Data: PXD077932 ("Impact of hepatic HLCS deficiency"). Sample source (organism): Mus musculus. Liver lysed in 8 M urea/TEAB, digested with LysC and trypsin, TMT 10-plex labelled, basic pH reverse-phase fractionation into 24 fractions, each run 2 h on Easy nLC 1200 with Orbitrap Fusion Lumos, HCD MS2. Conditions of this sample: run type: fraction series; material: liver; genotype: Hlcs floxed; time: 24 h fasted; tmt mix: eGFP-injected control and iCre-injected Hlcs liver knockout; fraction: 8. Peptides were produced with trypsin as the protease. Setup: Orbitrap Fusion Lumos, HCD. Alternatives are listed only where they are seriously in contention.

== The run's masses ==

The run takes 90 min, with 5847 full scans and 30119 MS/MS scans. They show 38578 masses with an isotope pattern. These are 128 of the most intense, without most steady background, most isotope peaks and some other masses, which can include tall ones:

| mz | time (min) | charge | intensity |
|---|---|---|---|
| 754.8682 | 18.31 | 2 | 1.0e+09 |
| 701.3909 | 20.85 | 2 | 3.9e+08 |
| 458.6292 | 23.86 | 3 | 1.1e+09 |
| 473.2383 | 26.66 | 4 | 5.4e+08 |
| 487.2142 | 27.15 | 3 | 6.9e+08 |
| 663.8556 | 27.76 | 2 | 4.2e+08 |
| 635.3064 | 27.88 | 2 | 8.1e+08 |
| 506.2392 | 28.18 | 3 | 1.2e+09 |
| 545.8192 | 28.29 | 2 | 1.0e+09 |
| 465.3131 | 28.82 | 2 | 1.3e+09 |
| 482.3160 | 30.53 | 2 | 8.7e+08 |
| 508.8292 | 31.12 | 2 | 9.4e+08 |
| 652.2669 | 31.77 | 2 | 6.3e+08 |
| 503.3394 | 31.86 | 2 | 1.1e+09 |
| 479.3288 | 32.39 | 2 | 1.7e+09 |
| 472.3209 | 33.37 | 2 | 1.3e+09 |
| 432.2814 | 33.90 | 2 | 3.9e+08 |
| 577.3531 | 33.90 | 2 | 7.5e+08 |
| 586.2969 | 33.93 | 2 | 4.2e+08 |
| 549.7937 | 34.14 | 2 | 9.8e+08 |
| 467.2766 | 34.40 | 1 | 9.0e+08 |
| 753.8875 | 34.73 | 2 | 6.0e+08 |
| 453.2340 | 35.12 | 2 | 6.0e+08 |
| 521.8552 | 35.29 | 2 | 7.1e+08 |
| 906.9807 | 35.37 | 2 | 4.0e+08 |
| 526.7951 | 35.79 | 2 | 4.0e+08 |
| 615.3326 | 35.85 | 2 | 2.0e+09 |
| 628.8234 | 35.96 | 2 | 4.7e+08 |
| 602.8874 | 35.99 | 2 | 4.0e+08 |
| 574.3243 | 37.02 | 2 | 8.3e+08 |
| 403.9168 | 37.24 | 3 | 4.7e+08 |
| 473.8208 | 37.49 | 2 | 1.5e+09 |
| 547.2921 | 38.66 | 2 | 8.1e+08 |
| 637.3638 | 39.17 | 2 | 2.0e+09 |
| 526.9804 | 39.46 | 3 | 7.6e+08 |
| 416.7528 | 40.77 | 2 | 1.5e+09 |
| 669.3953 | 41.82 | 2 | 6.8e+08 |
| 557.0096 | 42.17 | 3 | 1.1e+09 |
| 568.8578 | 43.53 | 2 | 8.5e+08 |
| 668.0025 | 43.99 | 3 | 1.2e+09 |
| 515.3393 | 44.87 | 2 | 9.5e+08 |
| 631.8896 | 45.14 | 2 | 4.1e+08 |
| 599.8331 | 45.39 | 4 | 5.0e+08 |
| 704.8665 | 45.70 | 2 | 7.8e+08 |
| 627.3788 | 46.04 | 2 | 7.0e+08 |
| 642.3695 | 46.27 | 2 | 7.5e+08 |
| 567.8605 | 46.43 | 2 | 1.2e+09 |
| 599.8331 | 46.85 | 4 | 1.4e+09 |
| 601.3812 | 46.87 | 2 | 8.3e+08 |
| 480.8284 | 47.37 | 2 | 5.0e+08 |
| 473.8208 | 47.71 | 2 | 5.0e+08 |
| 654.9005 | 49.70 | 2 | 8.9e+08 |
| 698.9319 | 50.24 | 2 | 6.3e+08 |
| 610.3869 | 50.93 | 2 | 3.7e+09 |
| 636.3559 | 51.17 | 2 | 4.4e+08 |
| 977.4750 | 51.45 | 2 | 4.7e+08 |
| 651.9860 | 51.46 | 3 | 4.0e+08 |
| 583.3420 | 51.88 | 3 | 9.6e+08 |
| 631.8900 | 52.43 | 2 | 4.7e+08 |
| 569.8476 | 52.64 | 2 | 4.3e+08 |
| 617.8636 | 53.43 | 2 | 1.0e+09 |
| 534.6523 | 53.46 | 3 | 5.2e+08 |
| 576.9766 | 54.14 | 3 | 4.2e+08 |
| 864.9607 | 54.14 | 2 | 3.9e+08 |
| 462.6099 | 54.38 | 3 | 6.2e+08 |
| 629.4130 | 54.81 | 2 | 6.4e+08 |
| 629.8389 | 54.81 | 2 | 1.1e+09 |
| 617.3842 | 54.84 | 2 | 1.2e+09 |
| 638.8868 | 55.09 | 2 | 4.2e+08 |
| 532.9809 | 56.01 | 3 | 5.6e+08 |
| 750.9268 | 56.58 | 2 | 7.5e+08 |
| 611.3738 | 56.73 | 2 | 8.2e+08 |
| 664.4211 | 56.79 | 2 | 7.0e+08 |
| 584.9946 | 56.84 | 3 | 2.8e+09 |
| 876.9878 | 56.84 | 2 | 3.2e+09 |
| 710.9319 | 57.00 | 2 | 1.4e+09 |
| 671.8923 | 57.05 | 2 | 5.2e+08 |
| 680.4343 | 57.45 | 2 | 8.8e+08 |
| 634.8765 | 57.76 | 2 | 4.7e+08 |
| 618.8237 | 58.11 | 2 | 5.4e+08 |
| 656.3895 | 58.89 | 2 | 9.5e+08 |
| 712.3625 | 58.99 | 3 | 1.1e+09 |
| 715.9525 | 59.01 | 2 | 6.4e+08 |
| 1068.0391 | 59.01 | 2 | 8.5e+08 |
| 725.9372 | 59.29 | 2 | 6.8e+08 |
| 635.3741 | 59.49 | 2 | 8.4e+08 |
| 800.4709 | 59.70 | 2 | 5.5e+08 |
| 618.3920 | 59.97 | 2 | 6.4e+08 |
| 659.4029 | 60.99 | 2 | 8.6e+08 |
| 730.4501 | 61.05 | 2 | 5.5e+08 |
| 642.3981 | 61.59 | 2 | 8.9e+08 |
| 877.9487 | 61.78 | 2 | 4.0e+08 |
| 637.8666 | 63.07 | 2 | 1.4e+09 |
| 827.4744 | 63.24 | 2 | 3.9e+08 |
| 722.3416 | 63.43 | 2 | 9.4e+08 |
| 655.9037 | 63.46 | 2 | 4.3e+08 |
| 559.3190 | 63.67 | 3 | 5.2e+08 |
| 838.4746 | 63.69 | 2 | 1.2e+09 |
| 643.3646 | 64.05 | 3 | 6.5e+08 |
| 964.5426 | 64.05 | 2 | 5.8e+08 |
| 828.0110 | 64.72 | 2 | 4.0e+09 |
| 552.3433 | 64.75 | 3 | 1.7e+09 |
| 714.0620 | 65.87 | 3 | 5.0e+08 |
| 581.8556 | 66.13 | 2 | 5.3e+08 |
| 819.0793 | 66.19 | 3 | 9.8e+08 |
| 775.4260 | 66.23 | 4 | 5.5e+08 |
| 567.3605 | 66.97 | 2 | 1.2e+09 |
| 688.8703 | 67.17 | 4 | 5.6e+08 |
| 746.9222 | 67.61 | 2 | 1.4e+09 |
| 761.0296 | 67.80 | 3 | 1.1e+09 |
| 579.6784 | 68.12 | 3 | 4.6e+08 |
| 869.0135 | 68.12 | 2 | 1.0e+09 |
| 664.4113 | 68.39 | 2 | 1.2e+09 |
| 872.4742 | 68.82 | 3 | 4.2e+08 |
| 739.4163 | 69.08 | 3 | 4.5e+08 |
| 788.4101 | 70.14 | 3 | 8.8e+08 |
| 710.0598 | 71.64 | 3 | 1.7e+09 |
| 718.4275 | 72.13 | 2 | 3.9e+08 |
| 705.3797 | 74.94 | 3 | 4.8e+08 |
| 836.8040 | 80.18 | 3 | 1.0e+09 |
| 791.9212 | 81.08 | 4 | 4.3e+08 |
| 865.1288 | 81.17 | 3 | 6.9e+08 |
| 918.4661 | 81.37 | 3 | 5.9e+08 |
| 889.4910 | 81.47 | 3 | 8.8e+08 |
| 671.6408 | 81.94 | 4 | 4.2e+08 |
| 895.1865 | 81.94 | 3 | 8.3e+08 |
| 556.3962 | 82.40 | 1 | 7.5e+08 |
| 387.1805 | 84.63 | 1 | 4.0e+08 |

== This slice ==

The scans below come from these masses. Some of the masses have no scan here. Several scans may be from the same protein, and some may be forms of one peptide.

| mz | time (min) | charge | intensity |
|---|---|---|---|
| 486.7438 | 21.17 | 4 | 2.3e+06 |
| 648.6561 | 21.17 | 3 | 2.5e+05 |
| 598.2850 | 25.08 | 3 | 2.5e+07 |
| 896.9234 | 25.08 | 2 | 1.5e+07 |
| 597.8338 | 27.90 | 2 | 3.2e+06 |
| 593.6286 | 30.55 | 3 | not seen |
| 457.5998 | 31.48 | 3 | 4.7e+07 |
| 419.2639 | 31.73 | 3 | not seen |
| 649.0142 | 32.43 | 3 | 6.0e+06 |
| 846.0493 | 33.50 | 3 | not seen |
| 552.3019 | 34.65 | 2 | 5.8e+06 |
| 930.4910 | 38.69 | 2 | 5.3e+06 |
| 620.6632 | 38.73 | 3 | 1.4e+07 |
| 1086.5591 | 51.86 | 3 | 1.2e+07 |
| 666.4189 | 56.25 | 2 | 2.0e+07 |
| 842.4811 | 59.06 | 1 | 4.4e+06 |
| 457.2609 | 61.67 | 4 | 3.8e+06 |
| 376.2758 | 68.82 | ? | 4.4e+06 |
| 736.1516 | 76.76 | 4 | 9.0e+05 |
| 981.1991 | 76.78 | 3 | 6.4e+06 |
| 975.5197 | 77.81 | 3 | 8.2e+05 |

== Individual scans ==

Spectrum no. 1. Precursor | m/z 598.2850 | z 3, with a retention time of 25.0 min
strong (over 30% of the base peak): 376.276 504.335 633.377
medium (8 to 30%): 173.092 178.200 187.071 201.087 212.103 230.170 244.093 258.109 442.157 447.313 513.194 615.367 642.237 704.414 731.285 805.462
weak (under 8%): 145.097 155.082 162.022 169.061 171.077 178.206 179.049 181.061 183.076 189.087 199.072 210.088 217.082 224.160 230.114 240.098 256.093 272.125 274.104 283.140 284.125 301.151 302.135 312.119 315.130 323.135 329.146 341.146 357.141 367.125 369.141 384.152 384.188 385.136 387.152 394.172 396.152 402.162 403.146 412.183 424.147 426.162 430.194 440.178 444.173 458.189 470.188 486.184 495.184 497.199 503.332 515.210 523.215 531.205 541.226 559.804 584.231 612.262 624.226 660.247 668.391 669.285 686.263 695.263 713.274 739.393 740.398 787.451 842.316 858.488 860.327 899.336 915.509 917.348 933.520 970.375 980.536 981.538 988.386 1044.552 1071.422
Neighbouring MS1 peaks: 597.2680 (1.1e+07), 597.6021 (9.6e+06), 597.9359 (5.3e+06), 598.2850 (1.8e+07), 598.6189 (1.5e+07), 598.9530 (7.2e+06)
Sequence: ESGEGAEAEGATAEGAK(+229.16)
Confidence: very high, 99%
Source protein: Myristoylated alanine-rich C-kinase substrate (Marcks, P26645)
Ion assignments: 145.097: internal AT-CO; 155.082: internal AT-H2O; 169.061: internal GE-H2O; 173.092: internal AT; 183.076: internal AE-H2O; 187.071: internal GE; 189.087: a2; 199.072: b2-H2O; 201.087: internal AE; 212.103: internal GAT-H2O; 217.082: b2; 224.160: y2++; 230.114: internal GAT; 230.170: whole tag; 240.098: internal EGA-H2O; 244.093: internal GEG; 256.093: b3-H2O; 258.109: internal EGA; 272.125: internal AEA; 274.104: b3; 284.125: internal TAE-H2O; 301.151: internal GATA; 302.135: internal TAE; 315.130: internal GEGA; 329.146: internal GAEA; 376.276: y1; 385.136: b4-H2O; 387.152: internal EGAE; 403.146: b4; 442.157: b5-H2O; 447.313: y2; 504.335: y3; 513.194: b6-H2O; 531.205: b6; 615.367: y4-H2O; 633.377: y4; 642.237: b7-H2O; 660.247: b7; 704.414: y5; 713.274: b8-H2O; 731.285: b8; 787.451: y6-H2O; 805.462: y6; 842.316: b9-H2O; 858.488: y7-H2O; 860.327: b9; 899.336: b10-H2O; 915.509: y8-H2O; 917.348: b10; 933.520: y8; 970.375: b11-H2O; 988.386: b11; 1044.552: y9-H2O; 1071.422: b12-H2O

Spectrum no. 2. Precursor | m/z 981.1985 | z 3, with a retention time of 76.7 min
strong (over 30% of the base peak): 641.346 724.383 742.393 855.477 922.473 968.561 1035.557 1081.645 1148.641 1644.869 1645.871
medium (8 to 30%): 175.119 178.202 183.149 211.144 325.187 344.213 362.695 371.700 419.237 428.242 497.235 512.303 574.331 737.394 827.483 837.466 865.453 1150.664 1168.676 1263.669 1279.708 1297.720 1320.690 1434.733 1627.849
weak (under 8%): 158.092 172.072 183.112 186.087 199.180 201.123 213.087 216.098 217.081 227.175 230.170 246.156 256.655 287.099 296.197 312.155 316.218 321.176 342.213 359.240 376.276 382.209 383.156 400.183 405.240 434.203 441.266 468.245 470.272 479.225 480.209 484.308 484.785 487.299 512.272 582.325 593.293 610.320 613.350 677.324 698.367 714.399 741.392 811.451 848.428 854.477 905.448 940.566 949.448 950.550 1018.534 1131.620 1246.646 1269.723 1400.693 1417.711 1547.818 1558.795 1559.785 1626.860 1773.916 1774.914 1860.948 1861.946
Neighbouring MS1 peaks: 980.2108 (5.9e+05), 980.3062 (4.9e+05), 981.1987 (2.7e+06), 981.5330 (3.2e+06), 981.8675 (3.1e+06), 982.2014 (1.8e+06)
Sequence: (+229.16)-NPAETLLLSEPLNGDLLGQYSQLAR
Confidence: very high, 99%
Source protein: Deaminated glutathione amidase (Nit1, Q8VDK1)
Ion assignments: 158.092: y1-NH3; 172.072: internal NG; 175.119: y1; 183.112: internal LS-H2O; 183.149: internal PL-CO; 186.087: internal GQ; 199.180: internal LL-CO; 201.123: internal LS; 211.144: internal PL; 216.098: internal SQ; 217.081: internal SE; 227.175: internal LL; 230.170: whole tag; 246.156: y2; 287.099: internal NGD; 316.218: a1; 325.187: internal PLN; 342.213: y3-NH3; 344.213: b1; 359.240: y3; 382.209: internal PLNG; 400.183: internal LNGD; 441.266: b2; 470.272: y4-NH3; 484.308: a3; 487.299: y4; 497.235: internal PLNGD; 512.272: internal PAETL; 512.303: b3; 574.331: y5; 610.320: internal PLNGDL; 613.350: a4; 641.346: b4; 714.399: a5; 724.383: b5-H2O; 737.394: y6; 742.393: b5; 827.483: a6; 837.466: b6-H2O; 848.428: y7-NH3; 855.477: b6; 865.453: y7; 905.448: y8-NH3; 922.473: y8; 940.566: a7; 950.550: b7-H2O; 968.561: b7; 1018.534: y9-NH3; 1035.557: y9; 1081.645: b8; 1131.620: y10-NH3; 1148.641: y10; 1150.664: b9-H2O; 1168.676: b9; 1246.646: y11-NH3; 1263.669: y11; 1269.723: a10; 1279.708: b10-H2O; 1297.720: b10; 1320.690: y12; 1417.711: y13-NH3; 1434.733: y13; 1547.818: y14; 1626.860: y15-H2O; 1627.849: y15-NH3; 1644.869: y15; 1645.871: y15 isotope; 1773.916: y16; 1774.914: y16 isotope; 1860.948: y17; 1861.946: y17 isotope

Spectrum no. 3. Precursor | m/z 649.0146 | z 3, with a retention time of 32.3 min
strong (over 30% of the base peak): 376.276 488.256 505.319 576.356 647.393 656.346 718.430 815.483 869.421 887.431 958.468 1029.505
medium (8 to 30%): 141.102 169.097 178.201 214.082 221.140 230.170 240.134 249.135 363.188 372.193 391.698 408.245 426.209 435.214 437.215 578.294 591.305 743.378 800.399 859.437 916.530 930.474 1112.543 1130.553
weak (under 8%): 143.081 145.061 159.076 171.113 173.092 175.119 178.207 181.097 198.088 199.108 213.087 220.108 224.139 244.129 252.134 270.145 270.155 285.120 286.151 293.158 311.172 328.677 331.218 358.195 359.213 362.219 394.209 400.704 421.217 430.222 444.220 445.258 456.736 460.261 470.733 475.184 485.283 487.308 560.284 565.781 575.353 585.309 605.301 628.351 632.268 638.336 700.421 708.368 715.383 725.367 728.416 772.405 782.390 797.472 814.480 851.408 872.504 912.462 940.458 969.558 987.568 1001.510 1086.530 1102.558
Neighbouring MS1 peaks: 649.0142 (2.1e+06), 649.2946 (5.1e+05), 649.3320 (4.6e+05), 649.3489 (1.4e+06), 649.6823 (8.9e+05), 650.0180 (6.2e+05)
Sequence: (+229.16)-EEPASGSAATPAAAEK(+229.16)
Confidence: very high, 99%
Source protein: Myristoylated alanine-rich C-kinase substrate (Marcks, P26645)
Ion assignments: 141.102: internal PA-CO; 143.081: internal AA; 145.061: internal SG; 159.076: internal AS; 169.097: internal PA; 171.113: internal TP-CO; 173.092: internal AT; 181.097: internal TP-H2O; 199.108: internal TP; 230.170: whole tag; 240.134: internal PAA; 244.129: internal AAT; 252.134: internal ATP-H2O; 270.145: internal ATP; 311.172: internal PAAA; 331.218: a1; 359.213: b1; 376.276: y1; 408.245: y6++; 460.261: a2; 485.283: y8-H2O++; 487.308: y2-H2O; 488.256: b2; 505.319: y2; 576.356: y3; 585.309: b3; 628.351: a4; 638.336: b4-H2O; 647.393: y4; 656.346: b4; 700.421: y5-H2O; 715.383: a5; 718.430: y5; 725.367: b5-H2O; 743.378: b5; 772.405: a6; 782.390: b6-H2O; 797.472: y6-H2O; 800.399: b6; 815.483: y6; 859.437: a7; 869.421: b7-H2O; 887.431: b7; 916.530: y7; 930.474: a8; 940.458: b8-H2O; 958.468: b8; 969.558: y8-H2O; 987.568: y8; 1001.510: a9; 1029.505: b9; 1102.558: a10; 1112.543: b10-H2O; 1130.553: b10

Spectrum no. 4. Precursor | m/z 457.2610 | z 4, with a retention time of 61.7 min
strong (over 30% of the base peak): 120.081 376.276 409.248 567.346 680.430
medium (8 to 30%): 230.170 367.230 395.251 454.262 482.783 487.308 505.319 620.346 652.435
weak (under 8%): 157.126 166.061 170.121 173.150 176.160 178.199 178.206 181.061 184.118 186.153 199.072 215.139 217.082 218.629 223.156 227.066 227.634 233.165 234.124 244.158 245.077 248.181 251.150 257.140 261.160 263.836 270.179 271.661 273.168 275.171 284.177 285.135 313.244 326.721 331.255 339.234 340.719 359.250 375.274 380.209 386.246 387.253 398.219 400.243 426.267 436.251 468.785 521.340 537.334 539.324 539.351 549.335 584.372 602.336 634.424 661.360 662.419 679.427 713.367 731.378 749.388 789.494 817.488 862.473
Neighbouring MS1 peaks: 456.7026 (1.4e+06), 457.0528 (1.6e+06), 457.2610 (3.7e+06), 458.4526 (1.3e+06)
Sequence: (+229.16)-HSLLHFLEDEK(+229.16)
Confidence: very high, 99%
Source protein: Translocation protein SEC63 homolog (Sec63, Q8VHE0)
Ion assignments: 120.081: immonium F; 184.118: b1++; 217.082: internal ED-CO; 218.629: b2-H2O++; 223.156: internal LH-CO; 227.066: internal ED-H2O; 227.634: b2++; 230.170: whole tag; 233.165: internal FL-CO; 244.158: y2-H2O++; 245.077: internal ED; 251.150: internal LH; 257.140: internal HF-CO; 261.160: internal FL; 273.168: b5+++; 275.171: b3-H2O++; 284.177: b3++; 285.135: internal HF; 339.234: a1; 340.719: b4++; 359.250: y1-NH3; 367.230: b1; 376.276: y1; 398.219: internal LHF; 400.243: b5-H2O++; 409.248: b5++; 426.267: a2; 436.251: b2-H2O; 454.262: b2; 482.783: b6++; 487.308: y2-H2O; 505.319: y2; 539.324: b7++; 539.351: a3; 549.335: b3-H2O; 567.346: b3; 602.336: y3-H2O; 620.346: y3; 652.435: a4; 661.360: b9++; 662.419: b4-H2O; 680.430: b4; 731.378: y4-H2O; 749.388: y4; 789.494: a5; 817.488: b5; 862.473: y5

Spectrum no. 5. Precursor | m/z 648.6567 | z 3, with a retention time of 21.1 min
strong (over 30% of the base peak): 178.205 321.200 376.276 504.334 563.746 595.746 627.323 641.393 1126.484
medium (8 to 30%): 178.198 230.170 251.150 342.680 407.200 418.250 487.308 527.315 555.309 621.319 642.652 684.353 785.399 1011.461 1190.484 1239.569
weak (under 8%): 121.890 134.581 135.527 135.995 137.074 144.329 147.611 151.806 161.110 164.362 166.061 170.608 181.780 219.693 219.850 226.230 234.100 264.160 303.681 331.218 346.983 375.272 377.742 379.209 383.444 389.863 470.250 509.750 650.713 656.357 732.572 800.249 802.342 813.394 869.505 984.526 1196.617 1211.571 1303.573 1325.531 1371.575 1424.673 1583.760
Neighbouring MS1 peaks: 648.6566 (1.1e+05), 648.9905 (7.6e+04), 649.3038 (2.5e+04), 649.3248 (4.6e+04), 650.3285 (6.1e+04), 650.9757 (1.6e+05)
Sequence: (+229.16)-TSHEEM(+15.99)DDLHQK(+229.16)
Confidence: very high, 99%
Source protein: GRIP and coiled-coil domain-containing protein 2 (Gcc2, Q8CHG3)
Ion assignments: 230.170: whole tag; 251.150: internal LH; 321.200: y3++; 331.218: b1; 342.680: b4++; 376.276: y1; 377.742: y4++; 379.209: internal LHQ; 407.200: b5++; 418.250: b2; 487.308: y2-NH3; 504.334: y2; 527.315: a3; 555.309: b3; 595.746: b8++; 627.323: p-CH4SO+++; 641.393: y3; 642.652: p-H2O+++; 656.357: a4; 684.353: b4; 785.399: a5; 813.394: b5; 869.505: y5; 984.526: y6; 1011.461: b7-CH4SO; 1126.484: b8-CH4SO; 1190.484: b8; 1196.617: y8-CH4SO; 1239.569: b9-CH4SO; 1303.573: b9

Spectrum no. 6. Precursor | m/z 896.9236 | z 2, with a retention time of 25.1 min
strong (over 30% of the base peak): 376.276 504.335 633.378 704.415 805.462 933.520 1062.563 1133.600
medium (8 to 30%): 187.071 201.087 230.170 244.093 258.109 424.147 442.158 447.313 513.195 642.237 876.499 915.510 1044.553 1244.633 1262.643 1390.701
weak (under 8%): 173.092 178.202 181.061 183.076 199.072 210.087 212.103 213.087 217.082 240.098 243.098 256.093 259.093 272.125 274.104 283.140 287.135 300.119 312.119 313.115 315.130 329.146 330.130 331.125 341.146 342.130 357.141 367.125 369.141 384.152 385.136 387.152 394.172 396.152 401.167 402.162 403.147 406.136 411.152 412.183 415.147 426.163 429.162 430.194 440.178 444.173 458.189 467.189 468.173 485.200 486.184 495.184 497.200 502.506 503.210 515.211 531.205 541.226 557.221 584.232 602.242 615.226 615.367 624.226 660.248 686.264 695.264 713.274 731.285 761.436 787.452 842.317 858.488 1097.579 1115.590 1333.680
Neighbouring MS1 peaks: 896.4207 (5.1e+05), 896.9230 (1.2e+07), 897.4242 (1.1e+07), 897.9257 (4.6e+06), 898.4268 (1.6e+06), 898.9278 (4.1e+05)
Same neutral mass as scan 1, at another charge and at about the same time. Shared peaks include scan 1's b8, y1, y2, y3, y4, y5, y6 and y8.
Sequence: ESGEGAEAEGATAEGAK(+229.16)
Confidence: very high, 99%
Source protein: Myristoylated alanine-rich C-kinase substrate (Marcks, P26645)
Ion assignments: 173.092: internal AT; 183.076: internal AE-H2O; 187.071: internal GE; 199.072: b2-H2O; 201.087: internal AE; 217.082: b2; 230.170: whole tag; 240.098: internal EGA-H2O; 244.093: internal GEG; 256.093: b3-H2O; 258.109: internal EGA; 272.125: internal AEA; 274.104: b3; 312.119: internal EAE-H2O; 315.130: internal GEGA; 329.146: internal GAEA; 330.130: internal EAE; 331.125: internal SGEG; 376.276: y1; 385.136: b4-H2O; 387.152: internal EGAE; 401.167: internal AEAE; 403.147: b4; 442.158: b5-H2O; 447.313: y2; 503.210: a6; 504.335: y3; 513.195: b6-H2O; 531.205: b6; 615.367: y4-H2O; 633.378: y4; 642.237: b7-H2O; 660.248: b7; 704.415: y5; 713.274: b8-H2O; 731.285: b8; 787.452: y6-H2O; 805.462: y6; 842.317: b9-H2O; 858.488: y7-H2O; 876.499: y7; 915.510: y8-H2O; 933.520: y8; 1044.553: y9-H2O; 1062.563: y9; 1115.590: y10-H2O; 1133.600: y10; 1244.633: y11-H2O; 1262.643: y11; 1333.680: y12; 1390.701: y13

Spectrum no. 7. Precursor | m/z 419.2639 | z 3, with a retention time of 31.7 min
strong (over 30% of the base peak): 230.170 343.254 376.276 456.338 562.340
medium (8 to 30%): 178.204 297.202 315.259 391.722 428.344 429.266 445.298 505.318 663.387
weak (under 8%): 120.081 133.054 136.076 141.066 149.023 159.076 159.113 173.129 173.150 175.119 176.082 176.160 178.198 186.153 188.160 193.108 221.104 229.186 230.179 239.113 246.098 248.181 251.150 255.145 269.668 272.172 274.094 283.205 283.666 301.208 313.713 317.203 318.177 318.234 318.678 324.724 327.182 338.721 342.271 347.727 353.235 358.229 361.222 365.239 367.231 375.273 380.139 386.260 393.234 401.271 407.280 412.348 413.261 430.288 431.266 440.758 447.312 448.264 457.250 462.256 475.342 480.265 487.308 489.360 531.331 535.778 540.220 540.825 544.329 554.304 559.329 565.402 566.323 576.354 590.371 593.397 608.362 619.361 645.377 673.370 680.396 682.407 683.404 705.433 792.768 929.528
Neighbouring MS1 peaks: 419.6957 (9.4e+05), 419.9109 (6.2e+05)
Sequence: (+229.16)-IIHTGEK(+229.16)
Confidence: very low, 30%
Close rivals: (+229.16)-LIHTGEK(+229.16) (very low, 30%); (+229.16)-LLHTGEK(+229.16) (very low, 30%)
Source protein: Myocardial ischemic preconditioning up-regulated protein 1 (BC024063, A0A1W2P7G7) (or a close relative)
Ion assignments, assuming the first: 141.066: internal TG-H2O; 159.076: internal TG; 221.104: internal HT-H2O; 230.170: whole tag; 239.113: internal HT; 251.150: internal IH; 297.202: b3++; 315.259: a1; 338.721: b4-H2O++; 343.254: b1; 347.727: b4++; 367.231: b5-H2O++; 376.276: y1; 391.722: y5-H2O++; 413.261: p-H2O+++; 428.344: a2; 440.758: b6++; 448.264: y6-H2O++; 456.338: b2; 487.308: y2-H2O; 505.318: y2; 544.329: y3-H2O; 562.340: y3; 565.402: a3; 593.397: b3; 645.377: y4-H2O; 663.387: y4

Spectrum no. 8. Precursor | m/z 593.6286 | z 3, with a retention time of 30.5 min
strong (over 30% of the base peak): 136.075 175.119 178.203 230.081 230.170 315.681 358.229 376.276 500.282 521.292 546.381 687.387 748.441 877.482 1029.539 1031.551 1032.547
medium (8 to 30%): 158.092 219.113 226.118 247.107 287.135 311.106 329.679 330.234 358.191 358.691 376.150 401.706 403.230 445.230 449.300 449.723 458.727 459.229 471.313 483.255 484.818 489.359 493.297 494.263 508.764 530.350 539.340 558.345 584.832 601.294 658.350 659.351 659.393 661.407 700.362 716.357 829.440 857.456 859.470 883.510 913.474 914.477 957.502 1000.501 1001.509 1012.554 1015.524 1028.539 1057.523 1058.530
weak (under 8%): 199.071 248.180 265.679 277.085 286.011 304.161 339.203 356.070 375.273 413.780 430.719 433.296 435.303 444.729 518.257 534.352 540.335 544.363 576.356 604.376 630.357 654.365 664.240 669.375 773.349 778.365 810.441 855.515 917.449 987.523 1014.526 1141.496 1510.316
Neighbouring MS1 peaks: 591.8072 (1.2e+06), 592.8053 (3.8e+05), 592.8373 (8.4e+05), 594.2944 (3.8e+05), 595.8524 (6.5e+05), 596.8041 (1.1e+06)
Sequence: (+229.16)-QYHGSGGVVM(+15.99)DVER
Confidence: very high, 99%
Source protein: Transmembrane protein 222 (Tmem222, Q8BVA2)
Ion assignments: 136.075: immonium Y; 158.092: y1-NH3; 175.119: y1; 230.170: whole tag; 287.135: y2-NH3; 304.161: y2; 329.679: b3++; 330.234: a1; 358.191: b4++; 358.229: b1; 401.706: b5++; 403.230: y3; 449.723: b7-H2O++; 458.727: b7++; 493.297: a2; 518.257: y4; 521.292: b2; 601.294: y5-CH4SO; 630.357: a3; 658.350: b3; 700.362: y6-CH4SO; 913.474: y9-CH4SO; 914.477: y9-CH4SO isotope; 987.523: a8; 1000.501: y10-CH4SO; 1015.524: b8; 1057.523: y11-CH4SO
Probably co-isolated: (+229.16)-QLSEPVER, charge 2, m/z 593.84; its peaks: 471.313: b2; 500.282: y4; 558.345: b3; 687.387: b4; 716.357: y6; 829.440: y7; 883.510: b6; 1012.554: b7

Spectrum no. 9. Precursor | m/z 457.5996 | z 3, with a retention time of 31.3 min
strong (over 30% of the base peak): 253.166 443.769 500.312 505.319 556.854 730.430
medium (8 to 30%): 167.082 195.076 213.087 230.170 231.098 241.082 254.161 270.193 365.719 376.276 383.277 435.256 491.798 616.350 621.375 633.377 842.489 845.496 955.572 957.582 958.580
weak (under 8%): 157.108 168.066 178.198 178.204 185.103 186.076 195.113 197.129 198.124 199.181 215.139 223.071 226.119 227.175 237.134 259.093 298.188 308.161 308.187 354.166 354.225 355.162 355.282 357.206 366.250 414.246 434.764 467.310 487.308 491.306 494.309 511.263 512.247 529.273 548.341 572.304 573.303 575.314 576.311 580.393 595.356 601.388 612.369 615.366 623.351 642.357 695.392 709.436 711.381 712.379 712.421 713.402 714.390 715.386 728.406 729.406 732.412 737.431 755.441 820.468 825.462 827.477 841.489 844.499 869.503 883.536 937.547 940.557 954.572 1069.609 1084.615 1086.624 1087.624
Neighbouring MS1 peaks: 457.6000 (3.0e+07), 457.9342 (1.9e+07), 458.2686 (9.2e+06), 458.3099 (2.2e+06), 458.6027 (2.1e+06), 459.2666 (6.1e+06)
Sequence: (+229.16)-GSLQNHEK(+229.16)
Confidence: low, 60%
Source protein: Myocardial ischemic preconditioning up-regulated protein 1 (BC024063, A0A1W2P7G7), if the peptide is right
Ion assignments: 230.170: whole tag; 253.166: y2++; 376.276: y1; 487.308: b3; 505.319: y2; 615.366: b4; 712.379: b5-NH3; 729.406: b5

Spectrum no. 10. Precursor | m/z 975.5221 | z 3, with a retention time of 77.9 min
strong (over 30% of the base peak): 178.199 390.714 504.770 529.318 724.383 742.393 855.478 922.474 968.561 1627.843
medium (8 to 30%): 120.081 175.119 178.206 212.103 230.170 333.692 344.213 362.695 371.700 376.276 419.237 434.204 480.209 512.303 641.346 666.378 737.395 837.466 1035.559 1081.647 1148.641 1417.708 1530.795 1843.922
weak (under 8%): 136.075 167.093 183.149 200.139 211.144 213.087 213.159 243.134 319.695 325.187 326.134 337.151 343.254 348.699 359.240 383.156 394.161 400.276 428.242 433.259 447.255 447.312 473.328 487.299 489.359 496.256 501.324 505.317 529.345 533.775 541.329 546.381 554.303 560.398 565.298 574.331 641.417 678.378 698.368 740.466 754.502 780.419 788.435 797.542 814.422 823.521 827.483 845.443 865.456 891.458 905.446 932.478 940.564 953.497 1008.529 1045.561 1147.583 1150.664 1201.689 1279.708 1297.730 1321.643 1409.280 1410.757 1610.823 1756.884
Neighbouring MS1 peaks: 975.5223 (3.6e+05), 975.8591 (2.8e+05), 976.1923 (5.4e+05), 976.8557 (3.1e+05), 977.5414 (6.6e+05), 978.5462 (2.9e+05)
Against scan 2, this peptide measures about 17.03 Da lighter. The peaks in common include scan 2's y3, y4, y5, y6, y7, y8, y9 and y10. Moved by the same mass: scan 2's y13 to 1417.708, y14 to 1530.795, y15 to 1627.843, y16 to 1756.884, y17 to 1843.922.
Sequence: (+229.16)-NPAETLLLSEPLN(-17.03)GDLLGQYSQLAR
Confidence: moderate, 70%
Source protein: Deaminated glutathione amidase (Nit1, Q8VDK1), if the peptide is right
Ion assignments: 136.075: immonium Y; 175.119: y1; 183.149: internal PL-CO; 211.144: internal PL; 230.170: whole tag; 344.213: b1; 359.240: y3; 383.156: internal LN(-17.03)GD; 480.209: internal PLN(-17.03)GD; 487.299: y4; 512.303: b3; 574.331: y5; 641.346: b4; 724.383: b5-H2O; 737.395: y6; 742.393: b5; 814.422: y15++; 827.483: a6; 837.466: b6-H2O; 855.478: b6; 865.456: y7; 905.446: y8-NH3; 922.474: y8; 940.564: a7; 968.561: b7; 1035.559: y9; 1081.647: b8; 1148.641: y10; 1150.664: b9-H2O; 1279.708: b10-H2O; 1297.730: b10; 1417.708: y13; 1530.795: y14; 1610.823: y15-NH3; 1627.843: y15; 1756.884: y16; 1843.922: y17

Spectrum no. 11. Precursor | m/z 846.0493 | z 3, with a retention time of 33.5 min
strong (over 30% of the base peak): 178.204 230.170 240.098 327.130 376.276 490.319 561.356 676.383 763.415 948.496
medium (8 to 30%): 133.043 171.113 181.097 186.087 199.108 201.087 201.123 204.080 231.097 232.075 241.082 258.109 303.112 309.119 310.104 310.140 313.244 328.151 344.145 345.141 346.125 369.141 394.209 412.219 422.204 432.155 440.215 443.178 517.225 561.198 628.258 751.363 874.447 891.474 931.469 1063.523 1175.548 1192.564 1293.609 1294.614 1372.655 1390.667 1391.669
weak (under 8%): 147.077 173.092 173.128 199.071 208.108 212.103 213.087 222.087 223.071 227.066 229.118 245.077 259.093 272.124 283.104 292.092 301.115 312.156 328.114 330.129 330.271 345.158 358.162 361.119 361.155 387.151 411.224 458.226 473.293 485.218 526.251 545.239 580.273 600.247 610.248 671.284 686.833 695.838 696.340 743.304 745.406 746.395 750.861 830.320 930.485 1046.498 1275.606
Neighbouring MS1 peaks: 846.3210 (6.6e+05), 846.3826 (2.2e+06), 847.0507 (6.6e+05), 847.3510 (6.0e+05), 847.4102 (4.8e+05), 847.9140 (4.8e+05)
Sequence: EQSIC(+57.02)AAEEQPTEDGQSDANK(+229.16)
Confidence: very high, 99%
Source protein: Translocation protein SEC63 homolog (Sec63, Q8VHE0)
Ion assignments: 133.043: immonium C(cam); 171.113: internal PT-CO; 173.092: internal AE-CO; 173.128: internal SI-CO; 181.097: internal PT-H2O; 186.087: internal GQ; 199.108: internal PT; 201.087: internal AE; 201.123: internal SI; 204.080: internal C(+57.02)A-CO; 213.087: internal TE-H2O; 227.066: internal ED-H2O; 230.170: whole tag; 231.097: internal TE; 232.075: internal C(+57.02)A; 240.098: b2-H2O; 241.082: b2-NH3; 245.077: internal ED; 258.109: b2; 259.093: internal EE; 272.124: internal AAE; 301.115: internal DGQ; 303.112: internal C(+57.02)AA; 310.140: internal PTE-H2O; 327.130: b3-H2O; 328.114: b3-NH3; 328.151: internal PTE; 330.129: internal AEE; 345.141: b3; 345.158: internal IC(+57.02)A; 346.125: internal TED; 361.155: internal SIC(+57.02); 369.141: internal EEQ-H2O; 376.276: y1; 387.151: internal EEQ; 432.155: internal C(+57.02)AAE; 440.215: b4-H2O; 443.178: internal PTED; 458.226: b4; 473.293: y2-NH3; 490.319: y2; 561.356: y3; 600.247: b5-H2O; 628.258: internal PTEDGQ; 671.284: b6-H2O; 676.383: y4; 686.833: y11-H2O++; 695.838: y11++; 696.340: y11++ isotope; 743.304: b7-NH3; 745.406: y5-H2O; 746.395: y5-NH3; 750.861: y12-H2O++; 751.363: y12-H2O++ isotope; 763.415: y5; 874.447: y6-NH3; 891.474: y6; 930.485: y7-H2O; 931.469: y7-NH3; 948.496: y7; 1046.498: y8-NH3; 1063.523: y8; 1175.548: y9-NH3; 1192.564: y9; 1275.606: y10-H2O; 1293.609: y10; 1294.614: y10 isotope; 1372.655: y11-H2O; 1390.667: y11; 1391.669: y11 isotope

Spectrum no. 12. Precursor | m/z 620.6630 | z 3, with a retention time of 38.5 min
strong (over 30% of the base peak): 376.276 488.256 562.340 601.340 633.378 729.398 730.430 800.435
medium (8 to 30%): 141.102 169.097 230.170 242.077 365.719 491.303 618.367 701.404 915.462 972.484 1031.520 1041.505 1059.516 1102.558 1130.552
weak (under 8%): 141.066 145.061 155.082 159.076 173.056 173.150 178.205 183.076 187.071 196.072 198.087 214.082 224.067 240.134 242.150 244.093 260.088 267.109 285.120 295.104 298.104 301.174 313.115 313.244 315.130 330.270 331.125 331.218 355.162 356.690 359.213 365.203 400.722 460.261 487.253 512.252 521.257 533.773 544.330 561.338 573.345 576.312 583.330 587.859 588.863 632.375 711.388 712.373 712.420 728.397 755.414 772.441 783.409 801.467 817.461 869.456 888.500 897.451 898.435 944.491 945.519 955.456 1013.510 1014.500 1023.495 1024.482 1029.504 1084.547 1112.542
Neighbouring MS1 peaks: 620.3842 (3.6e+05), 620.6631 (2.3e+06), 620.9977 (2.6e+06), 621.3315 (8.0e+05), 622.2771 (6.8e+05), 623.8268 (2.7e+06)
Sequence: (+229.16)-EELQAN(+0.98)GSAPAADK(+229.16)
Confidence: very high, 99%
Source protein: Myristoylated alanine-rich C-kinase substrate (Marcks, P26645)
Ion assignments: 141.066: internal SA-H2O; 141.102: internal AP-CO; 145.061: internal GS; 159.076: internal SA; 169.097: internal AP; 173.056: internal N(+0.98)G; 187.071: internal AN(+0.98); 230.170: whole tag; 240.134: internal APA; 242.077: internal N(+0.98)GS-H2O; 242.150: internal LQ; 244.093: internal AN(+0.98)G; 260.088: internal N(+0.98)GS; 315.130: internal QAN(+0.98); 331.125: internal AN(+0.98)GS; 331.218: a1; 355.162: internal PAAD; 359.213: b1; 365.719: y5++; 376.276: y1; 460.261: a2; 488.256: b2; 491.303: y2; 544.330: y3-H2O; 562.340: y3; 573.345: a3; 583.330: b3-H2O; 601.340: b3; 633.378: y4; 701.404: a4; 711.388: b4-H2O; 712.373: b4-NH3; 712.420: y5-H2O; 729.398: b4; 730.430: y5; 772.441: a5; 783.409: b5-NH3; 800.435: b5; 801.467: y6; 888.500: y7; 897.451: b6-H2O; 898.435: b6-NH3; 915.462: b6; 944.491: a7; 945.519: y8; 955.456: b7-NH3; 972.484: b7; 1031.520: a8; 1041.505: b8-H2O; 1059.516: b8; 1102.558: a9; 1112.542: b9-H2O; 1130.552: b9

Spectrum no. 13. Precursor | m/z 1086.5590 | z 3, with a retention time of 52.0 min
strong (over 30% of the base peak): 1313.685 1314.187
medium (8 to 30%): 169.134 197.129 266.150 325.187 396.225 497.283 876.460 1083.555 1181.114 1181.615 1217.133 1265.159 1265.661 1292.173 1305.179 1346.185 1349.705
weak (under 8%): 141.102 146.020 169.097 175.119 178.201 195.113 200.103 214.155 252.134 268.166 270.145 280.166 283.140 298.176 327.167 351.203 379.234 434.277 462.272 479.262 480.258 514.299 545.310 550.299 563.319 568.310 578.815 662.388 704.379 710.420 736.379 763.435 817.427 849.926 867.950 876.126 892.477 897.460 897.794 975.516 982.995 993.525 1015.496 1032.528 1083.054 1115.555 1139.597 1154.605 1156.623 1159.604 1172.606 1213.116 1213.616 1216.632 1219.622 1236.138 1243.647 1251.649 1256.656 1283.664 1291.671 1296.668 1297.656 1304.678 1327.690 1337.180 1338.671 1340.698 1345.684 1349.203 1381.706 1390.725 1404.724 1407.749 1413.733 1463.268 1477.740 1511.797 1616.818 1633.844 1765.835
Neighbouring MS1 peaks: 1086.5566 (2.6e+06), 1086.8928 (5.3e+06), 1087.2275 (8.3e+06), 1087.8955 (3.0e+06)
Sequence: TAPVQAPPAPVTVTETPEPAM(+15.99)PSGVYRPPGAR
Confidence: low, 55%
Source protein: Protein CDV3 (Cdv3, Q4VAA2), if the peptide is right
Ion assignments: 175.119: y1; 252.134: b3-H2O; 270.145: b3; 351.203: b4-H2O; 479.262: b5-H2O; 480.258: y5-NH3; 497.283: y5; 550.299: b6-H2O; 568.310: b6; 578.815: y11++; 704.379: y14-CH4SO++; 736.379: y14++; 1139.597: y11-NH3; 1156.623: y11; 1181.114: y23-CH4SO++; 1181.615: y23-CH4SO++ isotope; 1213.116: y23++; 1213.616: y23++ isotope; 1313.685: y26-CH4SO++; 1314.187: y26-CH4SO++ isotope; 1337.180: y26-NH3++; 1345.684: y26++; 1346.185: y26++ isotope; 1407.749: y14-CH4SO; 1633.844: y16-CH4SO

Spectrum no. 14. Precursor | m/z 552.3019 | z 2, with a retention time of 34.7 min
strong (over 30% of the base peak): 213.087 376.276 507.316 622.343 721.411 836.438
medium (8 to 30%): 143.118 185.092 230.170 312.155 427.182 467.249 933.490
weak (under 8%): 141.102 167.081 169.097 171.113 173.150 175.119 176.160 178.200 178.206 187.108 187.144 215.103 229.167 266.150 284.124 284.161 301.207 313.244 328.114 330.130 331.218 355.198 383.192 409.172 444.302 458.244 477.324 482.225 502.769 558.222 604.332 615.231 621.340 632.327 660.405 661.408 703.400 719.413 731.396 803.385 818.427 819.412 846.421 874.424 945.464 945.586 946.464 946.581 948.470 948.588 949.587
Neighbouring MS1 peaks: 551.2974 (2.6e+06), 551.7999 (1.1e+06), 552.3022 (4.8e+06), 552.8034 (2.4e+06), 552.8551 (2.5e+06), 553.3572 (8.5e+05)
Sequence: VAPDVDMK(+229.16)
Confidence: very high, 99%
Source protein: Aminoacylase-1 (Acy1, Q99JW2)
Ion assignments: 141.102: internal AP-CO; 143.118: a2; 169.097: internal AP; 171.113: b2; 185.092: internal PD-CO; 187.108: internal DV-CO; 213.087: internal PD; 215.103: internal DV; 230.170: whole tag; 284.124: internal APD; 312.155: internal PDV; 330.130: internal DVD; 355.198: a4; 376.276: y1; 383.192: b4; 427.182: internal PDVD; 458.244: y6-H2O++; 467.249: y6++; 502.769: y7++; 507.316: y2; 558.222: internal PDVDM; 604.332: y3-H2O; 622.343: y3; 703.400: y4-H2O; 721.411: y4; 818.427: y5-H2O; 819.412: y5-NH3; 836.438: y5; 933.490: y6

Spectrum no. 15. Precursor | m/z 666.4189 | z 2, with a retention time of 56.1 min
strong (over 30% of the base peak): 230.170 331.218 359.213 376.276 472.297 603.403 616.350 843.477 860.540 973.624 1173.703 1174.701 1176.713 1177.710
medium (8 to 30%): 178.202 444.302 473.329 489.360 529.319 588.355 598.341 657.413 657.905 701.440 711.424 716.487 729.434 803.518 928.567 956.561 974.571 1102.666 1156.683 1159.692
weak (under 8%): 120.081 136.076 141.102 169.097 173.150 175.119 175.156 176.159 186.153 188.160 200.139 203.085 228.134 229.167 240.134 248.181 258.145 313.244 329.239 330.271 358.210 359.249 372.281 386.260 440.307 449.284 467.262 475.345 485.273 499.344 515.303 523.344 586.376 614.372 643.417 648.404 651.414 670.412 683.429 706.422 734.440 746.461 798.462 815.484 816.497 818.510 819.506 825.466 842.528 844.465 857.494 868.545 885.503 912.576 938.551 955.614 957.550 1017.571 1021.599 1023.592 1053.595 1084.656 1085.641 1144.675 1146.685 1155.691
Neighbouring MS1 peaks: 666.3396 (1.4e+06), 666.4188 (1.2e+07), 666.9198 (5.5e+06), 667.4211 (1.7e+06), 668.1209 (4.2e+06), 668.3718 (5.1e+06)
Sequence: (+229.16)-EIGSINLK(+229.16)
Confidence: very high, 99%
Source protein: Translocation protein SEC63 homolog (Sec63, Q8VHE0)
Ion assignments: 200.139: internal IN-CO; 228.134: internal IN; 230.170: whole tag; 240.134: internal IGS-H2O; 258.145: internal IGS; 331.218: a1; 359.213: b1; 359.249: y1-NH3; 376.276: y1; 444.302: a2; 472.297: b2; 489.360: y2; 529.319: b3; 586.376: y3-NH3; 588.355: a4; 598.341: b4-H2O; 603.403: y3; 616.350: b4; 657.413: p-H2O++; 657.905: p-NH3++; 701.440: a5; 711.424: b5-H2O; 716.487: y4; 729.434: b5; 803.518: y5; 815.484: a6; 825.466: b6-H2O; 842.528: y6-H2O; 843.477: b6; 860.540: y6; 928.567: a7; 938.551: b7-H2O; 955.614: y7-H2O; 956.561: b7; 973.624: y7

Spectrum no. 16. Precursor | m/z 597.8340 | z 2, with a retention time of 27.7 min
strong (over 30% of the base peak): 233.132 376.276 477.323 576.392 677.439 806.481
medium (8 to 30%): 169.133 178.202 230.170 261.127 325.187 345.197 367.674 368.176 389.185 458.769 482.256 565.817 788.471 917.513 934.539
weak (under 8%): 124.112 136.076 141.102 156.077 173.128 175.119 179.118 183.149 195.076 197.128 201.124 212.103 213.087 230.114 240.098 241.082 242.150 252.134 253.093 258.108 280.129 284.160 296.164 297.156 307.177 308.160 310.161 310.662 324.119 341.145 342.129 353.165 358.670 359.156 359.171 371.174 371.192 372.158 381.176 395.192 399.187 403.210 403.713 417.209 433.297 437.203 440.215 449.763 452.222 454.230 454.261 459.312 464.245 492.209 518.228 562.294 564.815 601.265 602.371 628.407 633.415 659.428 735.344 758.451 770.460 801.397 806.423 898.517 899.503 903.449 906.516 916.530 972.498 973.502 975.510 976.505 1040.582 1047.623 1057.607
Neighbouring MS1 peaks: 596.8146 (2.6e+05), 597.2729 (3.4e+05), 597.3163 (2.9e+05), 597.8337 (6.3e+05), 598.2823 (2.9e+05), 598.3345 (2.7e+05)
Sequence: M(+15.99)LQETVTK(+229.16)
Confidence: very high, 99%
Source protein: GRIP and coiled-coil domain-containing protein 2 (Gcc2, Q8CHG3)
Ion assignments: 173.128: internal TV-CO; 197.128: b2-CH4SO; 201.124: internal TV; 230.114: internal QE-CO; 230.170: whole tag; 233.132: a2; 240.098: internal QE-H2O; 242.150: internal LQ; 258.108: internal QE; 261.127: b2; 325.187: b3-CH4SO; 341.145: internal QET-H2O; 359.156: internal QET; 371.174: b3-H2O; 371.192: internal LQE; 372.158: b3-NH3; 376.276: y1; 389.185: b3; 454.230: b4-CH4SO; 458.769: y6-H2O++; 459.312: y2-H2O; 477.323: y2; 518.228: b4; 576.392: y3; 601.265: b5-H2O; 659.428: y4-H2O; 677.439: y4; 788.471: y5-H2O; 806.481: y5; 916.530: y6-H2O; 917.513: y6-NH3; 934.539: y6; 1047.623: y7

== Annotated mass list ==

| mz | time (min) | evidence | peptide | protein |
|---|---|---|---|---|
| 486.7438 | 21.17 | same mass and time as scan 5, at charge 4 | (+229.16)-TSHEEM(+15.99)DDLHQK(+229.16) | Gcc2 |
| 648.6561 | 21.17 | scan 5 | (+229.16)-TSHEEM(+15.99)DDLHQK(+229.16) | Gcc2 |
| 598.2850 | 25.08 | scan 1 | ESGEGAEAEGATAEGAK(+229.16) | Marcks |
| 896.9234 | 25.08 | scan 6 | ESGEGAEAEGATAEGAK(+229.16) | Marcks |
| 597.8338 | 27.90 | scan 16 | M(+15.99)LQETVTK(+229.16) | Gcc2 |
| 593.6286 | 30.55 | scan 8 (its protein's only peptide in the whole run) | (+229.16)-QYHGSGGVVM(+15.99)DVER | Tmem222 (rests on one peptide) |
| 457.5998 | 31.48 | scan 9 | (+229.16)-GSLQNHEK(+229.16) (uncertain) | Myocardial ischemic preconditioning up-regulated protein 1 (A0A1W2P7G7), if the peptide is right |
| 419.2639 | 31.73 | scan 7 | (+229.16)-IIHTGEK(+229.16) (I or L uncertain) | Myocardial ischemic preconditioning up-regulated protein 1 (A0A1W2P7G7) (or a close relative) |
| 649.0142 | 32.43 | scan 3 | (+229.16)-EEPASGSAATPAAAEK(+229.16) | Marcks |
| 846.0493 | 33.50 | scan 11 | EQSIC(+57.02)AAEEQPTEDGQSDANK(+229.16) | Sec63 |
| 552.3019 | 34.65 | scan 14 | VAPDVDMK(+229.16) | Acy1 |
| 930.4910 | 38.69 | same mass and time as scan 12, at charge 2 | (+229.16)-EELQAN(+0.98)GSAPAADK(+229.16) | Marcks |
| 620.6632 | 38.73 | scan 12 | (+229.16)-EELQAN(+0.98)GSAPAADK(+229.16) | Marcks |
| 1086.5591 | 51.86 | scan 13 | TAPVQAPPAPVTVTETPEPAM(+15.99)PSGVYRPPGAR (uncertain) | Cdv3, if the peptide is right |
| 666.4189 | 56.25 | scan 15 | (+229.16)-EIGSINLK(+229.16) | Sec63 |
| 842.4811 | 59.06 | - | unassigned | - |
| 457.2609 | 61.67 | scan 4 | (+229.16)-HSLLHFLEDEK(+229.16) | Sec63 |
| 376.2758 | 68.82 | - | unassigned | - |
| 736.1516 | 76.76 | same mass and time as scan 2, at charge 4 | (+229.16)-NPAETLLLSEPLNGDLLGQYSQLAR | Nit1 |
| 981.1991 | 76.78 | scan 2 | (+229.16)-NPAETLLLSEPLNGDLLGQYSQLAR | Nit1 |
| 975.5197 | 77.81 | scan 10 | (+229.16)-NPAETLLLSEPLN(-17.03)GDLLGQYSQLAR (uncertain) | Nit1, if the peptide is right |

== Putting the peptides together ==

- Scans 1, 3, 6 and 12: 3 peptides of Myristoylated alanine-rich C-kinase substrate (Marcks, P26645). These scans cover residues 56-85 and 170-186 of its 309 residues.
- Scans 4, 11 and 15: 3 peptides of Translocation protein SEC63 homolog (Sec63, Q8VHE0). These scans cover residues 280-287, 421-431 and 486-506 of its 760 residues.
- Scans 5 and 16: 2 peptides of GRIP and coiled-coil domain-containing protein 2 (Gcc2, Q8CHG3). These scans cover residues 600-611 and 1388-1395 of its 1680 residues.